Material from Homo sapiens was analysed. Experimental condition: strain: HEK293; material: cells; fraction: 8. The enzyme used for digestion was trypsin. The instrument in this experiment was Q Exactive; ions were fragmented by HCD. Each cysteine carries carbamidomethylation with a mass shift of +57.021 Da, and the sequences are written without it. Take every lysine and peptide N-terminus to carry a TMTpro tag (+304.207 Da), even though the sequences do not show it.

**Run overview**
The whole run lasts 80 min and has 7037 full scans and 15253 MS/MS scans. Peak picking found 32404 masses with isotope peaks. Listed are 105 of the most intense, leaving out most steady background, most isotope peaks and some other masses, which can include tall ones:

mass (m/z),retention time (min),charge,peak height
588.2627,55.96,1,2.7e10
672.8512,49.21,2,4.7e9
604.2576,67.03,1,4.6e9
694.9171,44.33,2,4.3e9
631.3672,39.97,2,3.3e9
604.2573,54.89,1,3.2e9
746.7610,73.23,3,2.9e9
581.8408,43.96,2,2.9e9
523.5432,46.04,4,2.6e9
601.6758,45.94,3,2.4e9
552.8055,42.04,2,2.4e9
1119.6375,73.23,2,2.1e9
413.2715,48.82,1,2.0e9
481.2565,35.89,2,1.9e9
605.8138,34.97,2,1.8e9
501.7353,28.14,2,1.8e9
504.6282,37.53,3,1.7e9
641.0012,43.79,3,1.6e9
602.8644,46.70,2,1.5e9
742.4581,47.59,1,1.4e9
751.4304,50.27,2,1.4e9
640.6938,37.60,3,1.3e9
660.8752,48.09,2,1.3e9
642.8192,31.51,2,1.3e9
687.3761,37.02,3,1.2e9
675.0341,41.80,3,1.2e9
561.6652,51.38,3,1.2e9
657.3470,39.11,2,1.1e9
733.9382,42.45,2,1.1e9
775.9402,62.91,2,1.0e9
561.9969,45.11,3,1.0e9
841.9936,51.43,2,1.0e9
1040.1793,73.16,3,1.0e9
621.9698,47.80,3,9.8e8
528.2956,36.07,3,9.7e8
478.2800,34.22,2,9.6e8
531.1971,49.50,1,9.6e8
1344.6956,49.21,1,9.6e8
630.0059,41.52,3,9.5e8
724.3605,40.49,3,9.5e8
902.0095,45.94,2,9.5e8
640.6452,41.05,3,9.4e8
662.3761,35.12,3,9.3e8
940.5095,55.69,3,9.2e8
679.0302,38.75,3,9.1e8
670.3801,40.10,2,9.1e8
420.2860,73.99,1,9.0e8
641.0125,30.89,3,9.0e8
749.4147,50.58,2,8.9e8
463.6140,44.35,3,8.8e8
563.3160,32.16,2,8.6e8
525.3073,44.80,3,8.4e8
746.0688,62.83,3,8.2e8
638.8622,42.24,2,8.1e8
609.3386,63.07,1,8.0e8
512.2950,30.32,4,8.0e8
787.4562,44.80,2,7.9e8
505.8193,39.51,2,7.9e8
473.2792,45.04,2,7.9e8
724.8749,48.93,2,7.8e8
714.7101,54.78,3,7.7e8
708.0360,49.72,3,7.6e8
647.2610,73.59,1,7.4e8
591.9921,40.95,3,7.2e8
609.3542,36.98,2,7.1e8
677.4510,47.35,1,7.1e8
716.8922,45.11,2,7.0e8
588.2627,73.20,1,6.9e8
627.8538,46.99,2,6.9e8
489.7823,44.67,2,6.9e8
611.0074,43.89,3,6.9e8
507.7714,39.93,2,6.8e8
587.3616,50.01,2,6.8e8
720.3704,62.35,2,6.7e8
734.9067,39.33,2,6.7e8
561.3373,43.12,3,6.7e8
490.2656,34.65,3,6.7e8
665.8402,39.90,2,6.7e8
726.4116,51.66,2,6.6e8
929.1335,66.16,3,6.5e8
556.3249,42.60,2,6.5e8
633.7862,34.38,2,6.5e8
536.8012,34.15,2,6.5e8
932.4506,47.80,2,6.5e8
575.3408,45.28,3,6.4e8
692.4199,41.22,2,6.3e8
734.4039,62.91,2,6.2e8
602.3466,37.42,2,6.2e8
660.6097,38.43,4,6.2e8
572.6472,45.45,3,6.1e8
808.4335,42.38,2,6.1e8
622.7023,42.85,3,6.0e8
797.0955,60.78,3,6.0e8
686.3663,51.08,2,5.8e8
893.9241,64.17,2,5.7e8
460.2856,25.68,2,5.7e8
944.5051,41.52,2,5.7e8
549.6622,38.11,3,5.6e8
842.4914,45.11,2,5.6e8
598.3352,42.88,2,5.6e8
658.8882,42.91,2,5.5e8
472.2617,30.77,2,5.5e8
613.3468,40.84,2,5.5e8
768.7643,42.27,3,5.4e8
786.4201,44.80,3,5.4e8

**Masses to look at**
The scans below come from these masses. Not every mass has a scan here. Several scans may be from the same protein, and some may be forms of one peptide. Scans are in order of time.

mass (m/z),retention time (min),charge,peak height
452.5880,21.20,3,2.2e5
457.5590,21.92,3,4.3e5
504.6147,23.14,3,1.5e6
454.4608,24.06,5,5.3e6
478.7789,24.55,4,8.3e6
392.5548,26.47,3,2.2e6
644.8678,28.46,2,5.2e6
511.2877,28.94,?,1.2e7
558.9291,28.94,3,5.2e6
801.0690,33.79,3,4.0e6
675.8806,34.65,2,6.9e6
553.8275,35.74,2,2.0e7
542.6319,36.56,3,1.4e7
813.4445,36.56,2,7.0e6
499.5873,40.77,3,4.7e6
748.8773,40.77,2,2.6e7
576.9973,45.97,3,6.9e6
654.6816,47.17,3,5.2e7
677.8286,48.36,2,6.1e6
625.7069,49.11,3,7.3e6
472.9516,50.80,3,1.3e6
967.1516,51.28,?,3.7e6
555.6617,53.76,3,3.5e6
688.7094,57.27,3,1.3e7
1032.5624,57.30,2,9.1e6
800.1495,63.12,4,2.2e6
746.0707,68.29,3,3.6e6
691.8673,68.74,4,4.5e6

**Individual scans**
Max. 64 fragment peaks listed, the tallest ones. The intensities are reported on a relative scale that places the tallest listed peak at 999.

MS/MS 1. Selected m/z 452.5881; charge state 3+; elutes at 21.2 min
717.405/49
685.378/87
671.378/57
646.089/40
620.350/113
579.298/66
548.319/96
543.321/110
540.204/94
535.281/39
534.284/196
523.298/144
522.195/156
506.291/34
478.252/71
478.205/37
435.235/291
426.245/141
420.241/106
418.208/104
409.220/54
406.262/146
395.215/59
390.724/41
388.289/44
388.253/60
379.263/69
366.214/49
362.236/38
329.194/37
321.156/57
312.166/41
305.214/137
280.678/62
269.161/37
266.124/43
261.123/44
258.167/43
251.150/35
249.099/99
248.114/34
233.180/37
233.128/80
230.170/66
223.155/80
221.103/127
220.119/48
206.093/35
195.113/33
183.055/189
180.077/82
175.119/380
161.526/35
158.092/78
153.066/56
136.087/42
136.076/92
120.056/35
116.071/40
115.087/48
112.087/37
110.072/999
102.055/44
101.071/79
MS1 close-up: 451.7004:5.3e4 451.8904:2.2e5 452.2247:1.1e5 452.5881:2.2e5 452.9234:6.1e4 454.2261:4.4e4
Proposed sequence: THQHIPYR (99%)
Assignments: 101.071 is Q immonium; 110.072 is H immonium; 112.087 is R-NH3 immonium; 136.076 is Y immonium; 158.092 is y1-NH3; 175.119 is y1; 223.155 is internal HI-CO; 233.128 is internal PY-CO; 251.150 is internal HI; 261.123 is internal PY; 266.124 is internal HQ; 305.214 is tag ion; 321.156 is y2-NH3; 406.262 is b1; 418.208 is y3-NH3; 435.235 is y3; 543.321 is b2; 548.319 is y4; 671.378 is b3; 685.378 is y5

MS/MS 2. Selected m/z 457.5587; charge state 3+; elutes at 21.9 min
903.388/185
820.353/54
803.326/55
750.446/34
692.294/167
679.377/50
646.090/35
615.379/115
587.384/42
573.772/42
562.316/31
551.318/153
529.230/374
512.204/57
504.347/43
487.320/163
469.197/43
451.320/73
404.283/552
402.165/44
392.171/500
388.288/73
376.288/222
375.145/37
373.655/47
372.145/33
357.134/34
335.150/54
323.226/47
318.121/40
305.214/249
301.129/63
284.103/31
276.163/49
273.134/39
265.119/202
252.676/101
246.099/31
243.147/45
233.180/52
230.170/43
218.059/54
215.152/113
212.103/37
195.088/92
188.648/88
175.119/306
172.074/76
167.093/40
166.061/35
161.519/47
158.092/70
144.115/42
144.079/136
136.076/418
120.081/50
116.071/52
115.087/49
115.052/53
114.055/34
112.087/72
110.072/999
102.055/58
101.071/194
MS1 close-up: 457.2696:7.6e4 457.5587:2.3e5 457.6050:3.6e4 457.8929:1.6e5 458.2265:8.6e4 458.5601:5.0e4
Proposed sequence: VM(ox)QYHGCR (99%)
Assignments: 101.071 is Q immonium; 110.072 is H immonium; 112.087 is R-NH3 immonium; 136.076 is Y immonium; 158.092 is y1-NH3; 167.093 is internal HG-CO; 175.119 is y1; 195.088 is internal HG; 218.059 is internal GC; 265.119 is y4++; 273.134 is internal YH-CO; 301.129 is internal YH; 305.214 is tag ion; 318.121 is y2-NH3; 335.150 is y2; 375.145 is y3-NH3; 376.288 is a1; 392.171 is y3; 402.165 is y6-NH3++; 404.283 is b1; 487.320 is b2-CH4SO; 512.204 is y4-NH3; 529.230 is y4; 551.318 is b2; 615.379 is b3-CH4SO; 679.377 is b3; 692.294 is y5; 803.326 is y6-NH3; 820.353 is y6; 903.388 is y7-CH4SO

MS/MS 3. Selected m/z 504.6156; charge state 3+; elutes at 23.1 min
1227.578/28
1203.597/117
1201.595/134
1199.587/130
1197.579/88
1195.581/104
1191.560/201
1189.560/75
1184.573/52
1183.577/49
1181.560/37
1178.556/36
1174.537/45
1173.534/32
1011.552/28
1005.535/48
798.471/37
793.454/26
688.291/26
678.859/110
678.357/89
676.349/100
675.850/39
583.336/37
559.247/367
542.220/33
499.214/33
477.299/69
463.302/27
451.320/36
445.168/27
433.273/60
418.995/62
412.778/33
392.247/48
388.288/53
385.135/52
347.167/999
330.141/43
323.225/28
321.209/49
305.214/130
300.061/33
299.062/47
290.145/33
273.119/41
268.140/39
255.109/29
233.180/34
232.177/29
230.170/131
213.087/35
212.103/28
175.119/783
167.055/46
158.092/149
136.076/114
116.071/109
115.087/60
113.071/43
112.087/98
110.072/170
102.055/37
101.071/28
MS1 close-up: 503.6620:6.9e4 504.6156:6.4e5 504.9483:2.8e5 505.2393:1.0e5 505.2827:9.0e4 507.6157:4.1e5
Proposed sequence: SKEPDGDR (99%)
Assignments: 102.055 is E immonium; 112.087 is R-NH3 immonium; 158.092 is y1-NH3; 175.119 is y1; 213.087 is internal PD; 273.119 is y2-NH3; 290.145 is y2; 305.214 is tag ion; 330.141 is y3-NH3; 347.167 is y3; 385.135 is internal PDGD; 392.247 is b1; 412.778 is b2++; 445.168 is y4-NH3; 477.299 is b3++; 542.220 is y5-NH3; 559.247 is y5; 583.336 is b5++; 688.291 is y6

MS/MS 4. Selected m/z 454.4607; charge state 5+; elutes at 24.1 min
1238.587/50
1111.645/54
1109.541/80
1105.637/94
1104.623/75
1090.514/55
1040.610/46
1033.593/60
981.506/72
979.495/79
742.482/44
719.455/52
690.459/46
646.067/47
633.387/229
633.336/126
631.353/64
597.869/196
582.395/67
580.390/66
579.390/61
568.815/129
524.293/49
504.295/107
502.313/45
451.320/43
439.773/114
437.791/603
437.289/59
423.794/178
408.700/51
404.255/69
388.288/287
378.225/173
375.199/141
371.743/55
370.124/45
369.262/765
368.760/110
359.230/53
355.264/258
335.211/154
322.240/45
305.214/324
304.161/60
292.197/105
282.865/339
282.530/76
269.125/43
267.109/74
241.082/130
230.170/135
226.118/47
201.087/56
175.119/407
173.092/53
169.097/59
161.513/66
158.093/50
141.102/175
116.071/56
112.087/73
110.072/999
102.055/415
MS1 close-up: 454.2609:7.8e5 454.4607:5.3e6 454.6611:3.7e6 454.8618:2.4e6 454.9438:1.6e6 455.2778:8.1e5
Proposed sequence: KHEEEEAKAER (99%)
Assignments: 102.055 is E immonium; 110.072 is H immonium; 112.087 is R-NH3 immonium; 158.093 is y1-NH3; 173.092 is internal EA-CO; 175.119 is y1; 201.087 is internal EA; 267.109 is internal HE; 292.197 is b2+++; 304.161 is y2; 305.214 is tag ion; 335.211 is b3+++; 369.262 is b1++; 375.199 is y3; 378.225 is b4+++; 404.255 is y4++; 437.791 is b2++; 439.773 is y5++; 502.313 is b3++; 504.295 is y6++; 568.815 is y7++; 631.353 is b5++; 633.336 is y8++; 633.387 is internal EAK

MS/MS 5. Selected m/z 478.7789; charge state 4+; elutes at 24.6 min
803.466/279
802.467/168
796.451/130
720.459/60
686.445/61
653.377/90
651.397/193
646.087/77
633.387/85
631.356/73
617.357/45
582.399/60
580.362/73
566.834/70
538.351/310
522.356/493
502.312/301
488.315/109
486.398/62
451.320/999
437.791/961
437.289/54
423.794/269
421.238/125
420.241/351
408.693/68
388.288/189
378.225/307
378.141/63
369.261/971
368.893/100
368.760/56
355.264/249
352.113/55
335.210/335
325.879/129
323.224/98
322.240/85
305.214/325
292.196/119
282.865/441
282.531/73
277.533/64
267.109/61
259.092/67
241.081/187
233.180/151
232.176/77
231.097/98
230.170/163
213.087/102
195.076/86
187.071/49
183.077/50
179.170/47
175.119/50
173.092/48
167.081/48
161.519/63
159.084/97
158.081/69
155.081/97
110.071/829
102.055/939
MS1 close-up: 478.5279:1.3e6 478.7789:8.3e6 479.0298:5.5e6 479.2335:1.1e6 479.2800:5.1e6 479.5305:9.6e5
Compared with scan 4, the neutral mass is about 356.18 Da lighter. Recurring here: scan 4's b1++, b2++, b2+++, b3++, b3+++, b4+++ and b5++.
Proposed sequence: KHEEEEAK (99%)
Assignments: 102.055 is E immonium; 110.071 is H immonium; 231.097 is internal EE-CO; 241.081 is internal EE-H2O; 259.092 is internal EE; 267.109 is internal HE; 292.196 is b2+++; 305.214 is tag ion; 335.210 is b3+++; 369.261 is b1++; 378.225 is b4+++; 421.238 is b5+++; 437.791 is b2++; 451.320 is y1; 502.312 is b3++; 522.356 is y2; 566.834 is b4++; 631.356 is b5++; 633.387 is y3-H2O; 651.397 is y3

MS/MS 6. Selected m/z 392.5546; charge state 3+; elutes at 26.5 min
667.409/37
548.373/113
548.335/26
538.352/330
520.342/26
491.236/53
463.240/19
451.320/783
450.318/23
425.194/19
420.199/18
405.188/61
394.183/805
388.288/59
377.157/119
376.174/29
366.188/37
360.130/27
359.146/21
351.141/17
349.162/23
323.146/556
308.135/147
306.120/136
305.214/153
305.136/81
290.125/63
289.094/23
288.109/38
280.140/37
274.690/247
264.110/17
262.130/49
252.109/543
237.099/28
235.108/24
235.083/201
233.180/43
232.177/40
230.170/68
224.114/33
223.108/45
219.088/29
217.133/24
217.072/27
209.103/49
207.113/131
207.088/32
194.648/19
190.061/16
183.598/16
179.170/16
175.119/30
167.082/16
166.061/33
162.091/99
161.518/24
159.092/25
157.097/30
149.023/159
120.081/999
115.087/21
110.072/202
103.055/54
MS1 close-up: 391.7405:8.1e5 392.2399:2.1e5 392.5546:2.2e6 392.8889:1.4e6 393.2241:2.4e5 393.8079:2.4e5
Proposed sequence: no confident match

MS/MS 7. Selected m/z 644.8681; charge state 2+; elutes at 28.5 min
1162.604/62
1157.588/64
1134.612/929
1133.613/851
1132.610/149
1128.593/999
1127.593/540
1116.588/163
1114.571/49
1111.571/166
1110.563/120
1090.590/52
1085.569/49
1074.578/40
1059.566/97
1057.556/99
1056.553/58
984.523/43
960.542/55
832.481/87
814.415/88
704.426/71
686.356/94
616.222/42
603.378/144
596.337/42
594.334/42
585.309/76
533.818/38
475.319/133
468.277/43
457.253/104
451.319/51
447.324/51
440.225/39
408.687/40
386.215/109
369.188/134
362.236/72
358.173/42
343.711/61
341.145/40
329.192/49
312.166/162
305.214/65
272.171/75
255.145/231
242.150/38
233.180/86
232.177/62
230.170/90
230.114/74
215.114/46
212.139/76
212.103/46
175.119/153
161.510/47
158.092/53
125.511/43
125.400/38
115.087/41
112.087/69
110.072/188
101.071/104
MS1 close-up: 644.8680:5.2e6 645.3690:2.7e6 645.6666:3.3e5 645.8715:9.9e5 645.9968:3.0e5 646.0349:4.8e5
Proposed sequence: GLQTQAGGPR (99%)
Assignments: 101.071 is Q immonium; 112.087 is R-NH3 immonium; 158.092 is y1-NH3; 175.119 is y1; 212.103 is internal GGP; 255.145 is y2-NH3; 272.171 is y2; 305.214 is tag ion; 312.166 is y3-NH3; 329.192 is y3; 358.173 is internal QTQ; 362.236 is b1; 369.188 is y4-NH3; 386.215 is y4; 440.225 is y5-NH3; 447.324 is a2; 457.253 is y5; 475.319 is b2; 585.309 is y6; 603.378 is b3; 686.356 is y7; 704.426 is b4; 814.415 is y8; 832.481 is b5; 960.542 is b7

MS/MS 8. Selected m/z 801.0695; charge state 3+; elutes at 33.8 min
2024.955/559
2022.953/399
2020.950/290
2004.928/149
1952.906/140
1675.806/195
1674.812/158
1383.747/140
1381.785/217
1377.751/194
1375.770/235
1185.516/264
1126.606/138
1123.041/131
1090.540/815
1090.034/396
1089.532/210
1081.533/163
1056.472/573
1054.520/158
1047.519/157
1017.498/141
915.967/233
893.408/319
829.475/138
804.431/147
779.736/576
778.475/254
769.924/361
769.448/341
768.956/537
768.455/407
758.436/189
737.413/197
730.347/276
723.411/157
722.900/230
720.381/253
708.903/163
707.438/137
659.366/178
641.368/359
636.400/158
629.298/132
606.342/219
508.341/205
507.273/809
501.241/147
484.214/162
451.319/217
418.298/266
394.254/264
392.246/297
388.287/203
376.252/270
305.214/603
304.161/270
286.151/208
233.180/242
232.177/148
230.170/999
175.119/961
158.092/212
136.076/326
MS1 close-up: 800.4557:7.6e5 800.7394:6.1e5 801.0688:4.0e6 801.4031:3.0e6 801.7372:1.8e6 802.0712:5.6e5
Proposed sequence: SDVNKEYYTQNM(ox)ER (99%)
Assignments: 136.076 is Y immonium; 158.092 is y1-NH3; 175.119 is y1; 286.151 is y2-H2O; 304.161 is y2; 305.214 is tag ion; 392.246 is b1; 501.241 is y4-CH4SO; 507.273 is b2; 606.342 is b3; 629.298 is y5-CH4SO; 641.368 is b6++; 720.381 is b4; 722.900 is b7++; 730.347 is y6-CH4SO; 779.736 is parent-CH4SO+++; 804.431 is b8++; 893.408 is y7-CH4SO; 1056.472 is y8-CH4SO; 1185.516 is y9-CH4SO

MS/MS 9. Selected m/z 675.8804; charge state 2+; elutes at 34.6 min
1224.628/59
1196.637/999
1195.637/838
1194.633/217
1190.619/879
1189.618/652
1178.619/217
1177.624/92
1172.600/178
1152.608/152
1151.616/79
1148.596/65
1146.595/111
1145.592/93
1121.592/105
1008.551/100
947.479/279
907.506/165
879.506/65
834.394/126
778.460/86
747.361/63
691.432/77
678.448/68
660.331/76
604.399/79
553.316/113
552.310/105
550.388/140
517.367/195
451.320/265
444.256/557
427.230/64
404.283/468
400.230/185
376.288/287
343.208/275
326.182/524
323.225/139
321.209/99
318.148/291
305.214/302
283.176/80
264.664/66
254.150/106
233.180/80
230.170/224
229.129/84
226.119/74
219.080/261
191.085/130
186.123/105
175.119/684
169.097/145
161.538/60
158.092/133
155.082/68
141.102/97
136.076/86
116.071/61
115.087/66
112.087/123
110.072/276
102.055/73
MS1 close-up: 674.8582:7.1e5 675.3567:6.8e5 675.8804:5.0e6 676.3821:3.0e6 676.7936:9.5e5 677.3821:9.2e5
Proposed sequence: VLSSSETPAR (99%)
Assignments: 102.055 is E immonium; 112.087 is R-NH3 immonium; 158.092 is y1-NH3; 175.119 is y1; 229.129 is y2-NH3; 305.214 is tag ion; 326.182 is y3-NH3; 343.208 is y3; 376.288 is a1; 404.283 is b1; 427.230 is y4-NH3; 444.256 is y4; 517.367 is b2; 604.399 is b3; 660.331 is y6; 691.432 is b4; 747.361 is y7; 778.460 is b5; 834.394 is y8; 879.506 is a6; 907.506 is b6; 947.479 is y9; 1008.551 is b7

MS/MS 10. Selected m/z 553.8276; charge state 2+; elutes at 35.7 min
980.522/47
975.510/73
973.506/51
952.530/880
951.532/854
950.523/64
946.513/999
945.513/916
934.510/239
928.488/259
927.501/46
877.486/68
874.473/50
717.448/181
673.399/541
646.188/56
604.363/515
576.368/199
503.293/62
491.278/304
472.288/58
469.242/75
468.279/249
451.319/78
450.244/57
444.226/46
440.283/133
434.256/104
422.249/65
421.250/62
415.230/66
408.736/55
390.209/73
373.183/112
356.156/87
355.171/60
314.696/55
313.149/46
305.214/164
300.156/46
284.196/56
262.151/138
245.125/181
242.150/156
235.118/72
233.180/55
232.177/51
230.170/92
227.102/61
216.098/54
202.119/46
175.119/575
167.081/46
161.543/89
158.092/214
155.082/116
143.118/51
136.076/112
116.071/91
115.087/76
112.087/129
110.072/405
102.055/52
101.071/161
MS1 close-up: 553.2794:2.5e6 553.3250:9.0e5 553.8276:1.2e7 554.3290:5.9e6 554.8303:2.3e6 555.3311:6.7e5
Proposed sequence: EGILQSR (99%)
Assignments: 101.071 is Q immonium; 102.055 is E immonium; 112.087 is R-NH3 immonium; 158.092 is y1-NH3; 175.119 is y1; 245.125 is y2-NH3; 262.151 is y2; 284.196 is internal GIL; 305.214 is tag ion; 373.183 is y3-NH3; 390.209 is y3; 434.256 is b1; 491.278 is b2; 503.293 is y4; 576.368 is a3; 604.363 is b3; 673.399 is y6; 717.448 is b4

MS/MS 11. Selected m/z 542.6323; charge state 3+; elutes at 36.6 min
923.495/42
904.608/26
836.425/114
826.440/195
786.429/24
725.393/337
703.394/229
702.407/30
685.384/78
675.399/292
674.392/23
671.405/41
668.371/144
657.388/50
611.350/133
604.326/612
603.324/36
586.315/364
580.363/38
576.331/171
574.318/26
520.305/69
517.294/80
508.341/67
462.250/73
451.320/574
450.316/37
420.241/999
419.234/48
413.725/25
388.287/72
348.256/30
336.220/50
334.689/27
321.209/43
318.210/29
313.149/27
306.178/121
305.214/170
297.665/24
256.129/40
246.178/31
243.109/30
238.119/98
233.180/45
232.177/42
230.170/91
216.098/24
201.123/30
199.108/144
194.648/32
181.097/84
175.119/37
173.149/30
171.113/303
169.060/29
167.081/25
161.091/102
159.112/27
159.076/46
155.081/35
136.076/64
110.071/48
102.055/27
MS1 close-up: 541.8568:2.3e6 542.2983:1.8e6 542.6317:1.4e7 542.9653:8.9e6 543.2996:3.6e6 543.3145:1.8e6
Proposed sequence: DPSVPTGGCK (99%)
Assignments: 159.076 is internal TG; 171.113 is internal PT-CO; 181.097 is internal PT-H2O; 199.108 is internal PT; 216.098 is internal TGG; 238.119 is internal PTG-H2O; 256.129 is internal PTG; 297.665 is y2-NH3++; 305.214 is tag ion; 306.178 is y2++; 313.149 is internal PTGG; 334.689 is y3++; 413.725 is y5++; 420.241 is b1; 451.320 is y1; 462.250 is y6++; 517.294 is b2; 576.331 is a3; 586.315 is b3-H2O; 604.326 is b3; 611.350 is y2; 668.371 is y3; 675.399 is a4; 685.384 is b4-H2O; 703.394 is b4; 725.393 is y4; 826.440 is y5; 923.495 is y6

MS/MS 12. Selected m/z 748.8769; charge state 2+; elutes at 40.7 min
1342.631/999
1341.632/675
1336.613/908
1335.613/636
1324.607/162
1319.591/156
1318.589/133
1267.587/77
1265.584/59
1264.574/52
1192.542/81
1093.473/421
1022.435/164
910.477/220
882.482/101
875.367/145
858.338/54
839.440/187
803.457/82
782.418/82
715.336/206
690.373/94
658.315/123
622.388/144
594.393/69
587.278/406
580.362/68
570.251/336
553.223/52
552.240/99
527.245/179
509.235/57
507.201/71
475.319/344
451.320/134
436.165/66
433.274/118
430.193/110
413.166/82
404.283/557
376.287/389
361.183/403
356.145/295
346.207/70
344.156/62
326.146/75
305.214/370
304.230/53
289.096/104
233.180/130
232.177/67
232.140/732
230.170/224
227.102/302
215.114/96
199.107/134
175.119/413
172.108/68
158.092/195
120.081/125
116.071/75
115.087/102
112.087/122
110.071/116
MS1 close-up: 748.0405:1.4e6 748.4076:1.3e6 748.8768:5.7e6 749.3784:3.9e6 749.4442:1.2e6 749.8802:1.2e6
Proposed sequence: VAFCGAPEEGR (99%)
Assignments: 112.087 is R-NH3 immonium; 120.081 is F immonium; 158.092 is y1-NH3; 175.119 is y1; 199.107 is internal PE-CO; 215.114 is y2-NH3; 227.102 is internal PE; 232.140 is y2; 289.096 is internal CGA; 305.214 is tag ion; 344.156 is y3-NH3; 356.145 is internal PEE; 361.183 is y3; 376.287 is a1; 404.283 is b1; 413.166 is internal PEEG; 436.165 is internal AFCG; 475.319 is b2; 570.251 is y5-NH3; 587.278 is y5; 594.393 is a3; 622.388 is b3; 658.315 is y6; 715.336 is y7; 782.418 is b4; 839.440 is b5; 858.338 is y8-NH3; 875.367 is y8; 882.482 is a6; 910.477 is b6; 1022.435 is y9; 1093.473 is y10

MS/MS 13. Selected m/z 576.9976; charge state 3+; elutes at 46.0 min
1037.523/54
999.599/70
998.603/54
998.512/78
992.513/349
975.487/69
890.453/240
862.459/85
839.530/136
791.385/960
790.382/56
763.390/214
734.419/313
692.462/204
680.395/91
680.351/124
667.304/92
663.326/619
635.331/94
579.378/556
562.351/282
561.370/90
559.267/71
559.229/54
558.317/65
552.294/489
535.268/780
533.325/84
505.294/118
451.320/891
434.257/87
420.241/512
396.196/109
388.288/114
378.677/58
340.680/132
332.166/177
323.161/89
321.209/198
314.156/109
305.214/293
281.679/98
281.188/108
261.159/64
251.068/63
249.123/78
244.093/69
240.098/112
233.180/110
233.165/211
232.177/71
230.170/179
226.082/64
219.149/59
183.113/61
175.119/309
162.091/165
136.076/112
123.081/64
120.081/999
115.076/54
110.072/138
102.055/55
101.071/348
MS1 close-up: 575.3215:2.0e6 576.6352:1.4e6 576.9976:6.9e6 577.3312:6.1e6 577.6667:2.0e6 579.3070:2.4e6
Proposed sequence: DDQQVFIQK (99%)
Assignments: 101.071 is Q immonium; 120.081 is F immonium; 233.165 is internal FI-CO; 244.093 is internal DQ; 261.159 is internal FI; 281.679 is y2-NH3++; 305.214 is tag ion; 420.241 is b1; 451.320 is y1; 535.268 is b2; 561.370 is y2-H2O; 562.351 is y2-NH3; 579.378 is y2; 635.331 is a3; 663.326 is b3; 692.462 is y3; 763.390 is a4; 791.385 is b4; 839.530 is y4; 862.459 is a5; 890.453 is b5; 1037.523 is b6

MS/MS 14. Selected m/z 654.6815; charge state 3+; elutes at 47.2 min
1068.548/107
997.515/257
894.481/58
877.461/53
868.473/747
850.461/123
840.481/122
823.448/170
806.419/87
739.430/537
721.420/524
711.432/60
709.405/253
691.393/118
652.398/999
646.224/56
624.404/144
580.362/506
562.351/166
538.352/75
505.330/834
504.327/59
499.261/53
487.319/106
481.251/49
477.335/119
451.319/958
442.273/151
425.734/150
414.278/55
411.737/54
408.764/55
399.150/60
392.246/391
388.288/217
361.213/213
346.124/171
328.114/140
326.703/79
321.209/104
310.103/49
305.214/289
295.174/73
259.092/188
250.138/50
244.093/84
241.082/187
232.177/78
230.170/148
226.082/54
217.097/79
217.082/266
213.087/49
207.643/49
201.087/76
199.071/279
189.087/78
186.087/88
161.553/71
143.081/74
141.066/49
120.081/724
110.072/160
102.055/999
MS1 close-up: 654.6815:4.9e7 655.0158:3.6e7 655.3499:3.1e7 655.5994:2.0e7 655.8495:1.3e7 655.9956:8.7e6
Proposed sequence: SLFSEEAANEEK (99%)
Assignments: 102.055 is E immonium; 120.081 is F immonium; 143.081 is internal AA; 186.087 is internal AN; 189.087 is internal SE-CO; 199.071 is internal SE-H2O; 201.087 is internal EA; 217.082 is internal SE; 226.082 is internal NE-H2O; 241.082 is internal EE-H2O; 244.093 is internal NE; 259.092 is internal EE; 305.214 is tag ion; 328.114 is internal SEE-H2O; 346.124 is internal SEE; 392.246 is b1; 451.319 is y1; 477.335 is a2; 487.319 is b2-H2O; 505.330 is b2; 562.351 is y2-H2O; 580.362 is y2; 624.404 is a3; 652.398 is b3; 691.393 is y3-H2O; 709.405 is y3; 711.432 is a4; 721.420 is b4-H2O; 739.430 is b4; 806.419 is y4-NH3; 823.448 is y4; 840.481 is a5; 850.461 is b5-H2O; 868.473 is b5; 877.461 is y5-NH3; 894.481 is y5; 997.515 is b6; 1068.548 is b7

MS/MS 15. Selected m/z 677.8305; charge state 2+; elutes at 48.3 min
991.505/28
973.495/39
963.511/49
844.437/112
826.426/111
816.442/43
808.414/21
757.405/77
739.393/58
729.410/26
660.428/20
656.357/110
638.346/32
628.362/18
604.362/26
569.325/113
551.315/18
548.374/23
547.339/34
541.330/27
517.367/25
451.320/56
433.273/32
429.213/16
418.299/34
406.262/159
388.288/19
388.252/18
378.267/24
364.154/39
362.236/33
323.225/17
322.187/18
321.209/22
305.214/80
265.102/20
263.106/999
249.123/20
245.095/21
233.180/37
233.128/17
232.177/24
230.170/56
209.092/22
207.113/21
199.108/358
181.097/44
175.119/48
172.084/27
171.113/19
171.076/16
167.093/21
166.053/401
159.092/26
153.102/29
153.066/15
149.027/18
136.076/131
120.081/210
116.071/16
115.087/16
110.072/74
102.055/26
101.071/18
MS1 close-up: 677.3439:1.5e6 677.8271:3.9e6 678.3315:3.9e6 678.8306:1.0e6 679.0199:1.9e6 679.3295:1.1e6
Proposed sequence: TYSTSFTPM(ox) (99%)
Assignments: 102.055 is y1-CH4SO; 120.081 is F immonium; 136.076 is Y immonium; 166.053 is y1; 199.108 is y2-CH4SO; 245.095 is y2-H2O; 249.123 is internal FT; 263.106 is y2; 305.214 is tag ion; 364.154 is y3; 378.267 is a1; 406.262 is b1; 541.330 is a2; 551.315 is b2-H2O; 569.325 is b2; 628.362 is a3; 638.346 is b3-H2O; 656.357 is b3; 729.410 is a4; 739.393 is b4-H2O; 757.405 is b4; 816.442 is a5; 826.426 is b5-H2O; 844.437 is b5; 963.511 is a6; 973.495 is b6-H2O; 991.505 is b6

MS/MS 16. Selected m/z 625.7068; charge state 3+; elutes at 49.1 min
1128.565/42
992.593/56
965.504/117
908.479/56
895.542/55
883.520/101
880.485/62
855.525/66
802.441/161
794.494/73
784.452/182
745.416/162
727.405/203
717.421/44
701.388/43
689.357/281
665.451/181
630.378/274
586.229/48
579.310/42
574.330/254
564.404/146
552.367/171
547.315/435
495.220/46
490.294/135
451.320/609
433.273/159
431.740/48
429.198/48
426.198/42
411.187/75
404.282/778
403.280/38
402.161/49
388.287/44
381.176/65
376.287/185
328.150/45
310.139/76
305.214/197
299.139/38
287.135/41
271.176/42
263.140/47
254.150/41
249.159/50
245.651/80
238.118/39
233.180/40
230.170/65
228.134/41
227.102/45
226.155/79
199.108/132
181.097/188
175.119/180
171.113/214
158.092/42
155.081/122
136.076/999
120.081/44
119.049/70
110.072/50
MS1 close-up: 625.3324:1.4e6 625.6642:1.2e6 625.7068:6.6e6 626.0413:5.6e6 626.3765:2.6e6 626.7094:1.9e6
Proposed sequence: VPEPGVPTETIK (99%)
Assignments: 254.150 is internal PGV; 305.214 is tag ion; 310.139 is internal PTE-H2O; 328.150 is internal PTE; 376.287 is a1; 381.176 is internal PEPG; 404.282 is b1; 429.198 is internal PTET; 451.320 is y1; 564.404 is y2; 630.378 is b3; 665.451 is y3; 784.452 is b5; 794.494 is y4; 855.525 is a6; 883.520 is b6; 895.542 is y5; 992.593 is y6

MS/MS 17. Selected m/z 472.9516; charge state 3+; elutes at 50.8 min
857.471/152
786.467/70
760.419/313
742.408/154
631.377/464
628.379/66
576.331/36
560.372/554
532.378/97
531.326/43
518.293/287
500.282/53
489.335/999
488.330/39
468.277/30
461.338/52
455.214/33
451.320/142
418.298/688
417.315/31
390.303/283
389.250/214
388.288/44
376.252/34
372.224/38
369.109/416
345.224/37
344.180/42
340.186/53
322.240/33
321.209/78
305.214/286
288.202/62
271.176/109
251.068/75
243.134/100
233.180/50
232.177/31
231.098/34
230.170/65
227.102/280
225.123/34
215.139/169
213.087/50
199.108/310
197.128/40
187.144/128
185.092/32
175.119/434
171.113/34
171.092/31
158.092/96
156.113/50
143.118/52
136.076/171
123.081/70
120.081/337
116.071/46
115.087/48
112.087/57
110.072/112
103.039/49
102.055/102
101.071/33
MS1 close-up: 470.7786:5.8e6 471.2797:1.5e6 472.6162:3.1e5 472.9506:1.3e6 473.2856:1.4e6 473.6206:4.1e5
Proposed sequence: IAAPELETLR (99%)
Assignments: 102.055 is E immonium; 112.087 is R-NH3 immonium; 158.092 is y1-NH3; 175.119 is y1; 187.144 is internal TL-CO; 197.128 is internal TL-H2O; 199.108 is internal PE-CO; 213.087 is internal ET-H2O; 215.139 is internal TL; 225.123 is internal EL-H2O; 227.102 is internal PE; 231.098 is internal ET; 243.134 is internal EL; 271.176 is y2-NH3; 288.202 is y2; 305.214 is tag ion; 340.186 is internal PEL; 344.180 is internal LET; 372.224 is y3-NH3; 389.250 is y3; 390.303 is a1; 418.298 is b1; 461.338 is a2; 489.335 is b2; 500.282 is y9++; 518.293 is y4; 532.378 is a3; 560.372 is b3; 631.377 is y5; 742.408 is y6-H2O; 760.419 is y6; 786.467 is b5; 857.471 is y7

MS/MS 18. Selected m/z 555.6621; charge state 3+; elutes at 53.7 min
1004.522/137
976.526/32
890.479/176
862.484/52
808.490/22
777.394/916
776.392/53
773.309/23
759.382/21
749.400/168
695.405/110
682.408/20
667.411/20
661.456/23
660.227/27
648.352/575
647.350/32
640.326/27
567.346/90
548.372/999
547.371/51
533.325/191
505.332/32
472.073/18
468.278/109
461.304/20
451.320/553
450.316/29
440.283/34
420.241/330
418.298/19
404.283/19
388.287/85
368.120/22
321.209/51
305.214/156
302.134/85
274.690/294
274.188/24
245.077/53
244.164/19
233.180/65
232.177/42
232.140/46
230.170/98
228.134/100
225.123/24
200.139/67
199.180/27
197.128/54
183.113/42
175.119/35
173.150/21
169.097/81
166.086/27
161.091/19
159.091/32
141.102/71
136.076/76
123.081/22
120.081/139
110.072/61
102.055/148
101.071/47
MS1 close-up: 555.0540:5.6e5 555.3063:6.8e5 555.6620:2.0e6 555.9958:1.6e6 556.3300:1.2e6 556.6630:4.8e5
Proposed sequence: DIN(deam)ELNLPK (99%)
Assignments: 102.055 is E immonium; 200.139 is internal LN-CO; 228.134 is internal LN; 245.077 is internal N(deam)E; 274.690 is y2++; 305.214 is tag ion; 420.241 is b1; 451.320 is y1; 505.332 is a2; 533.325 is b2; 548.372 is y2; 648.352 is b3; 661.456 is y3; 749.400 is a4; 759.382 is b4-H2O; 777.394 is b4; 862.484 is a5; 890.479 is b5; 976.526 is a6; 1004.522 is b6

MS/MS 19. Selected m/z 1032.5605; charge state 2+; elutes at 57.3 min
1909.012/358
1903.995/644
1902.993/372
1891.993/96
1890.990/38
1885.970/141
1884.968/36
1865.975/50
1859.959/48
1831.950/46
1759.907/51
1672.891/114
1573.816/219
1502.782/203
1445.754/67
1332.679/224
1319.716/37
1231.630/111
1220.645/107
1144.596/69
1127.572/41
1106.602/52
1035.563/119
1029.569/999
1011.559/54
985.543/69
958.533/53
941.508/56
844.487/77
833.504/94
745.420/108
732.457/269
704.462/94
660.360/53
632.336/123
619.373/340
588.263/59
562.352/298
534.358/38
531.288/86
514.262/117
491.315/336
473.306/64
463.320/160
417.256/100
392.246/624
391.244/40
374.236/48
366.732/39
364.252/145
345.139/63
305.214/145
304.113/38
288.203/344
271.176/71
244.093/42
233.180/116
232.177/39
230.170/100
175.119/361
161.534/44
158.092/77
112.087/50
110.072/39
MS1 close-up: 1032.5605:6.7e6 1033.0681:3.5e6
Proposed sequence: SVAGITSDANVLTNELR (99%)
Assignments: 112.087 is R-NH3 immonium; 158.092 is y1-NH3; 175.119 is y1; 244.093 is internal NE; 271.176 is y2-NH3; 288.203 is y2; 304.113 is internal TSD; 305.214 is tag ion; 345.139 is internal TNE; 364.252 is a1; 392.246 is b1; 463.320 is a2; 473.306 is b2-H2O; 491.315 is b2; 514.262 is y4-NH3; 531.288 is y4; 534.358 is a3; 562.352 is b3; 619.373 is b4; 632.336 is y5; 704.462 is a5; 732.457 is b5; 745.420 is y6; 833.504 is b6; 844.487 is y7; 941.508 is y8-NH3; 958.533 is y8; 1011.559 is y9-H2O; 1029.569 is y9; 1035.563 is b8; 1106.602 is b9; 1127.572 is y10-NH3; 1144.596 is y10; 1220.645 is b10; 1231.630 is y11; 1319.716 is b11; 1332.679 is y12; 1445.754 is y13; 1502.782 is y14; 1573.816 is y15; 1672.891 is y16; 1759.907 is b15-NH3

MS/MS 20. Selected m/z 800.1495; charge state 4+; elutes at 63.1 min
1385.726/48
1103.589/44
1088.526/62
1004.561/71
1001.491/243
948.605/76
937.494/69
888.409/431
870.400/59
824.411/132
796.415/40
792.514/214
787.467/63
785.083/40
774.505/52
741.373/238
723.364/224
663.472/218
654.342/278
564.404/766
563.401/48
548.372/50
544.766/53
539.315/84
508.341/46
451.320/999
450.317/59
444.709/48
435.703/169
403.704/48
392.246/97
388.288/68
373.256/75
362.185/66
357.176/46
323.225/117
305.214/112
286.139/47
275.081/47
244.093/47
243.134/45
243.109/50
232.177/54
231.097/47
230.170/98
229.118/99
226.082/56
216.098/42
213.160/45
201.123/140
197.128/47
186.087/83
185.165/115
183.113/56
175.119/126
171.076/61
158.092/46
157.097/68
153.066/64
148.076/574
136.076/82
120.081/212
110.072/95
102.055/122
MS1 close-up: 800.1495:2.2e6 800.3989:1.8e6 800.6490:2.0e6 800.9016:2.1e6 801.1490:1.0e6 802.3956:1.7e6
Proposed sequence: SFDSM(ox)ISTNCTEELENAGVEVLK (99%)
Assignments: 102.055 is E immonium; 120.081 is F immonium; 157.097 is internal GV; 158.092 is internal NA-CO; 183.113 is internal IS-H2O; 185.165 is internal VL-CO; 186.087 is internal NA; 201.123 is internal IS; 213.160 is internal VL; 216.098 is internal TN; 226.082 is internal EN-H2O; 229.118 is internal VE; 231.097 is internal TE; 243.109 is internal NAG; 243.134 is internal EL; 244.093 is internal EN; 275.081 is internal NC; 286.139 is internal GVE; 305.214 is tag ion; 357.176 is internal LEN; 392.246 is b1; 451.320 is y1; 539.315 is b2; 564.404 is y2; 654.342 is b3; 663.472 is y3; 723.364 is b4-H2O; 741.373 is b4; 774.505 is y4-H2O; 792.514 is y4; 824.411 is b5-CH4SO; 870.400 is b5-H2O; 888.409 is b5; 937.494 is b6-CH4SO; 948.605 is y6; 1001.491 is b6; 1088.526 is b7

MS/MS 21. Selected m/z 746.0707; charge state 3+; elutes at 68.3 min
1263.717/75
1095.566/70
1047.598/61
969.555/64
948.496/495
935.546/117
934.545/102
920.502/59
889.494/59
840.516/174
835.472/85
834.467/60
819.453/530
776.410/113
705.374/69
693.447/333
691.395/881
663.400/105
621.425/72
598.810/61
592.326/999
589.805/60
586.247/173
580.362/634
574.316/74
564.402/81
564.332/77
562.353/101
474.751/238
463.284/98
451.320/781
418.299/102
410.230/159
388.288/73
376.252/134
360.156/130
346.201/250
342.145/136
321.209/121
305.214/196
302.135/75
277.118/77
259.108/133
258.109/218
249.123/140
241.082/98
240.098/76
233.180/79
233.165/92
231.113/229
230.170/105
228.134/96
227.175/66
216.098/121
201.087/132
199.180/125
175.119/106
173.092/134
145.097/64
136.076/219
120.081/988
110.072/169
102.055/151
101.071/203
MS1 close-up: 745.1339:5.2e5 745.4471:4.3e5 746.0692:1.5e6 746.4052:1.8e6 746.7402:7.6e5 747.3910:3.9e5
Proposed sequence: ASEVQEFTAEFLEK (99%)
Assignments: 101.071 is Q immonium; 102.055 is E immonium; 120.081 is F immonium; 145.097 is internal TA-CO; 173.092 is internal TA; 201.087 is internal AE; 228.134 is internal VQ; 231.113 is internal FT-H2O; 240.098 is internal QE-H2O; 249.123 is internal FT; 258.109 is internal QE; 259.108 is internal EF-H2O; 277.118 is internal EF; 302.135 is internal TAE; 305.214 is tag ion; 376.252 is b1; 451.320 is y1; 463.284 is b2; 562.353 is y2-H2O; 564.332 is a3; 574.316 is b3-H2O; 580.362 is y2; 592.326 is b3; 663.400 is a4; 691.395 is b4; 693.447 is y3; 819.453 is b5; 840.516 is y4; 920.502 is a6; 948.496 is b6; 969.555 is y5; 1095.566 is b7

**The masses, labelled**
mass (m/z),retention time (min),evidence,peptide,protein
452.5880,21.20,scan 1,THQHIPYR,CSNK1D (or a close relative)
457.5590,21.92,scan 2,VM(ox)QYHGCR,EXOSC10
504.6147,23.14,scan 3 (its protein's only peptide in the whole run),SKEPDGDR,CNRIP1 (rests on one peptide)
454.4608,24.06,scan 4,KHEEEEAKAER,PSMA4
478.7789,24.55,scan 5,KHEEEEAK,PSMA4
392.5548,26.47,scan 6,not assigned,-
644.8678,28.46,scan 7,GLQTQAGGPR,SRA1
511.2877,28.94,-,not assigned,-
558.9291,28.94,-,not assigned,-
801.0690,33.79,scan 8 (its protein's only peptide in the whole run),SDVNKEYYTQNM(ox)ER,RBM22 (rests on one peptide)
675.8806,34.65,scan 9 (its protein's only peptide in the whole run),VLSSSETPAR,HDAC7 (rests on one peptide)
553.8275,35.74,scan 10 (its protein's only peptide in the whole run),EGILQSR,PARVA (rests on one peptide)
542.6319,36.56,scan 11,DPSVPTGGCK,ALDH16A1
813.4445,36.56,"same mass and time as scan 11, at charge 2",DPSVPTGGCK,ALDH16A1
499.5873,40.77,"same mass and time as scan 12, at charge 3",VAFCGAPEEGR,ALDH16A1
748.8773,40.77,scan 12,VAFCGAPEEGR,ALDH16A1
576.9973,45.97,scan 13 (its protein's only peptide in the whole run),DDQQVFIQK,KCTD3 (or a close relative) (rests on one peptide)
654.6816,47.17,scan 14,SLFSEEAANEEK,SRA1
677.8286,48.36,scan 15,TYSTSFTPM(ox),GSR
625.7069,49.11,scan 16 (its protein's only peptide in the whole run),VPEPGVPTETIK,CDK6 (rests on one peptide)
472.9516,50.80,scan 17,IAAPELETLR,PALS2
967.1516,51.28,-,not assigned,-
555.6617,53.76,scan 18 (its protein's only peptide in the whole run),DIN(deam)ELNLPK,UBE2M (rests on one peptide)
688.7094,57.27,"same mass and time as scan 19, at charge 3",SVAGITSDANVLTNELR,PSMA4
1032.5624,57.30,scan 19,SVAGITSDANVLTNELR,PSMA4
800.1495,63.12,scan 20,SFDSM(ox)ISTNCTEELENAGVEVLK,GSR
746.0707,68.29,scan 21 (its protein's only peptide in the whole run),ASEVQEFTAEFLEK,SHCBP1 (rests on one peptide)
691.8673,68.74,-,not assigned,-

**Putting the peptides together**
- Scans 4, 5 and 19: 3 peptides of Proteasome subunit alpha type-4 (PSMA4, P25789). These scans cover residues 75-91 and 239-249 of its 261 residues.
- Scans 7 and 14: 2 peptides of Steroid receptor RNA activator 1 (SRA1, Q9HD15). These scans cover residues 24-33 and 195-206 of its 224 residues.
- Scans 11 and 12: 2 peptides of Aldehyde dehydrogenase family 16 member A1 (ALDH16A1, Q8IZ83). These scans cover residues 246-256 and 459-468 of its 802 residues.
- Scans 15 and 20: 2 peptides of Glutathione reductase, mitochondrial (GSR, P00390). These scans cover residues 269-291 and 442-450 of its 522 residues.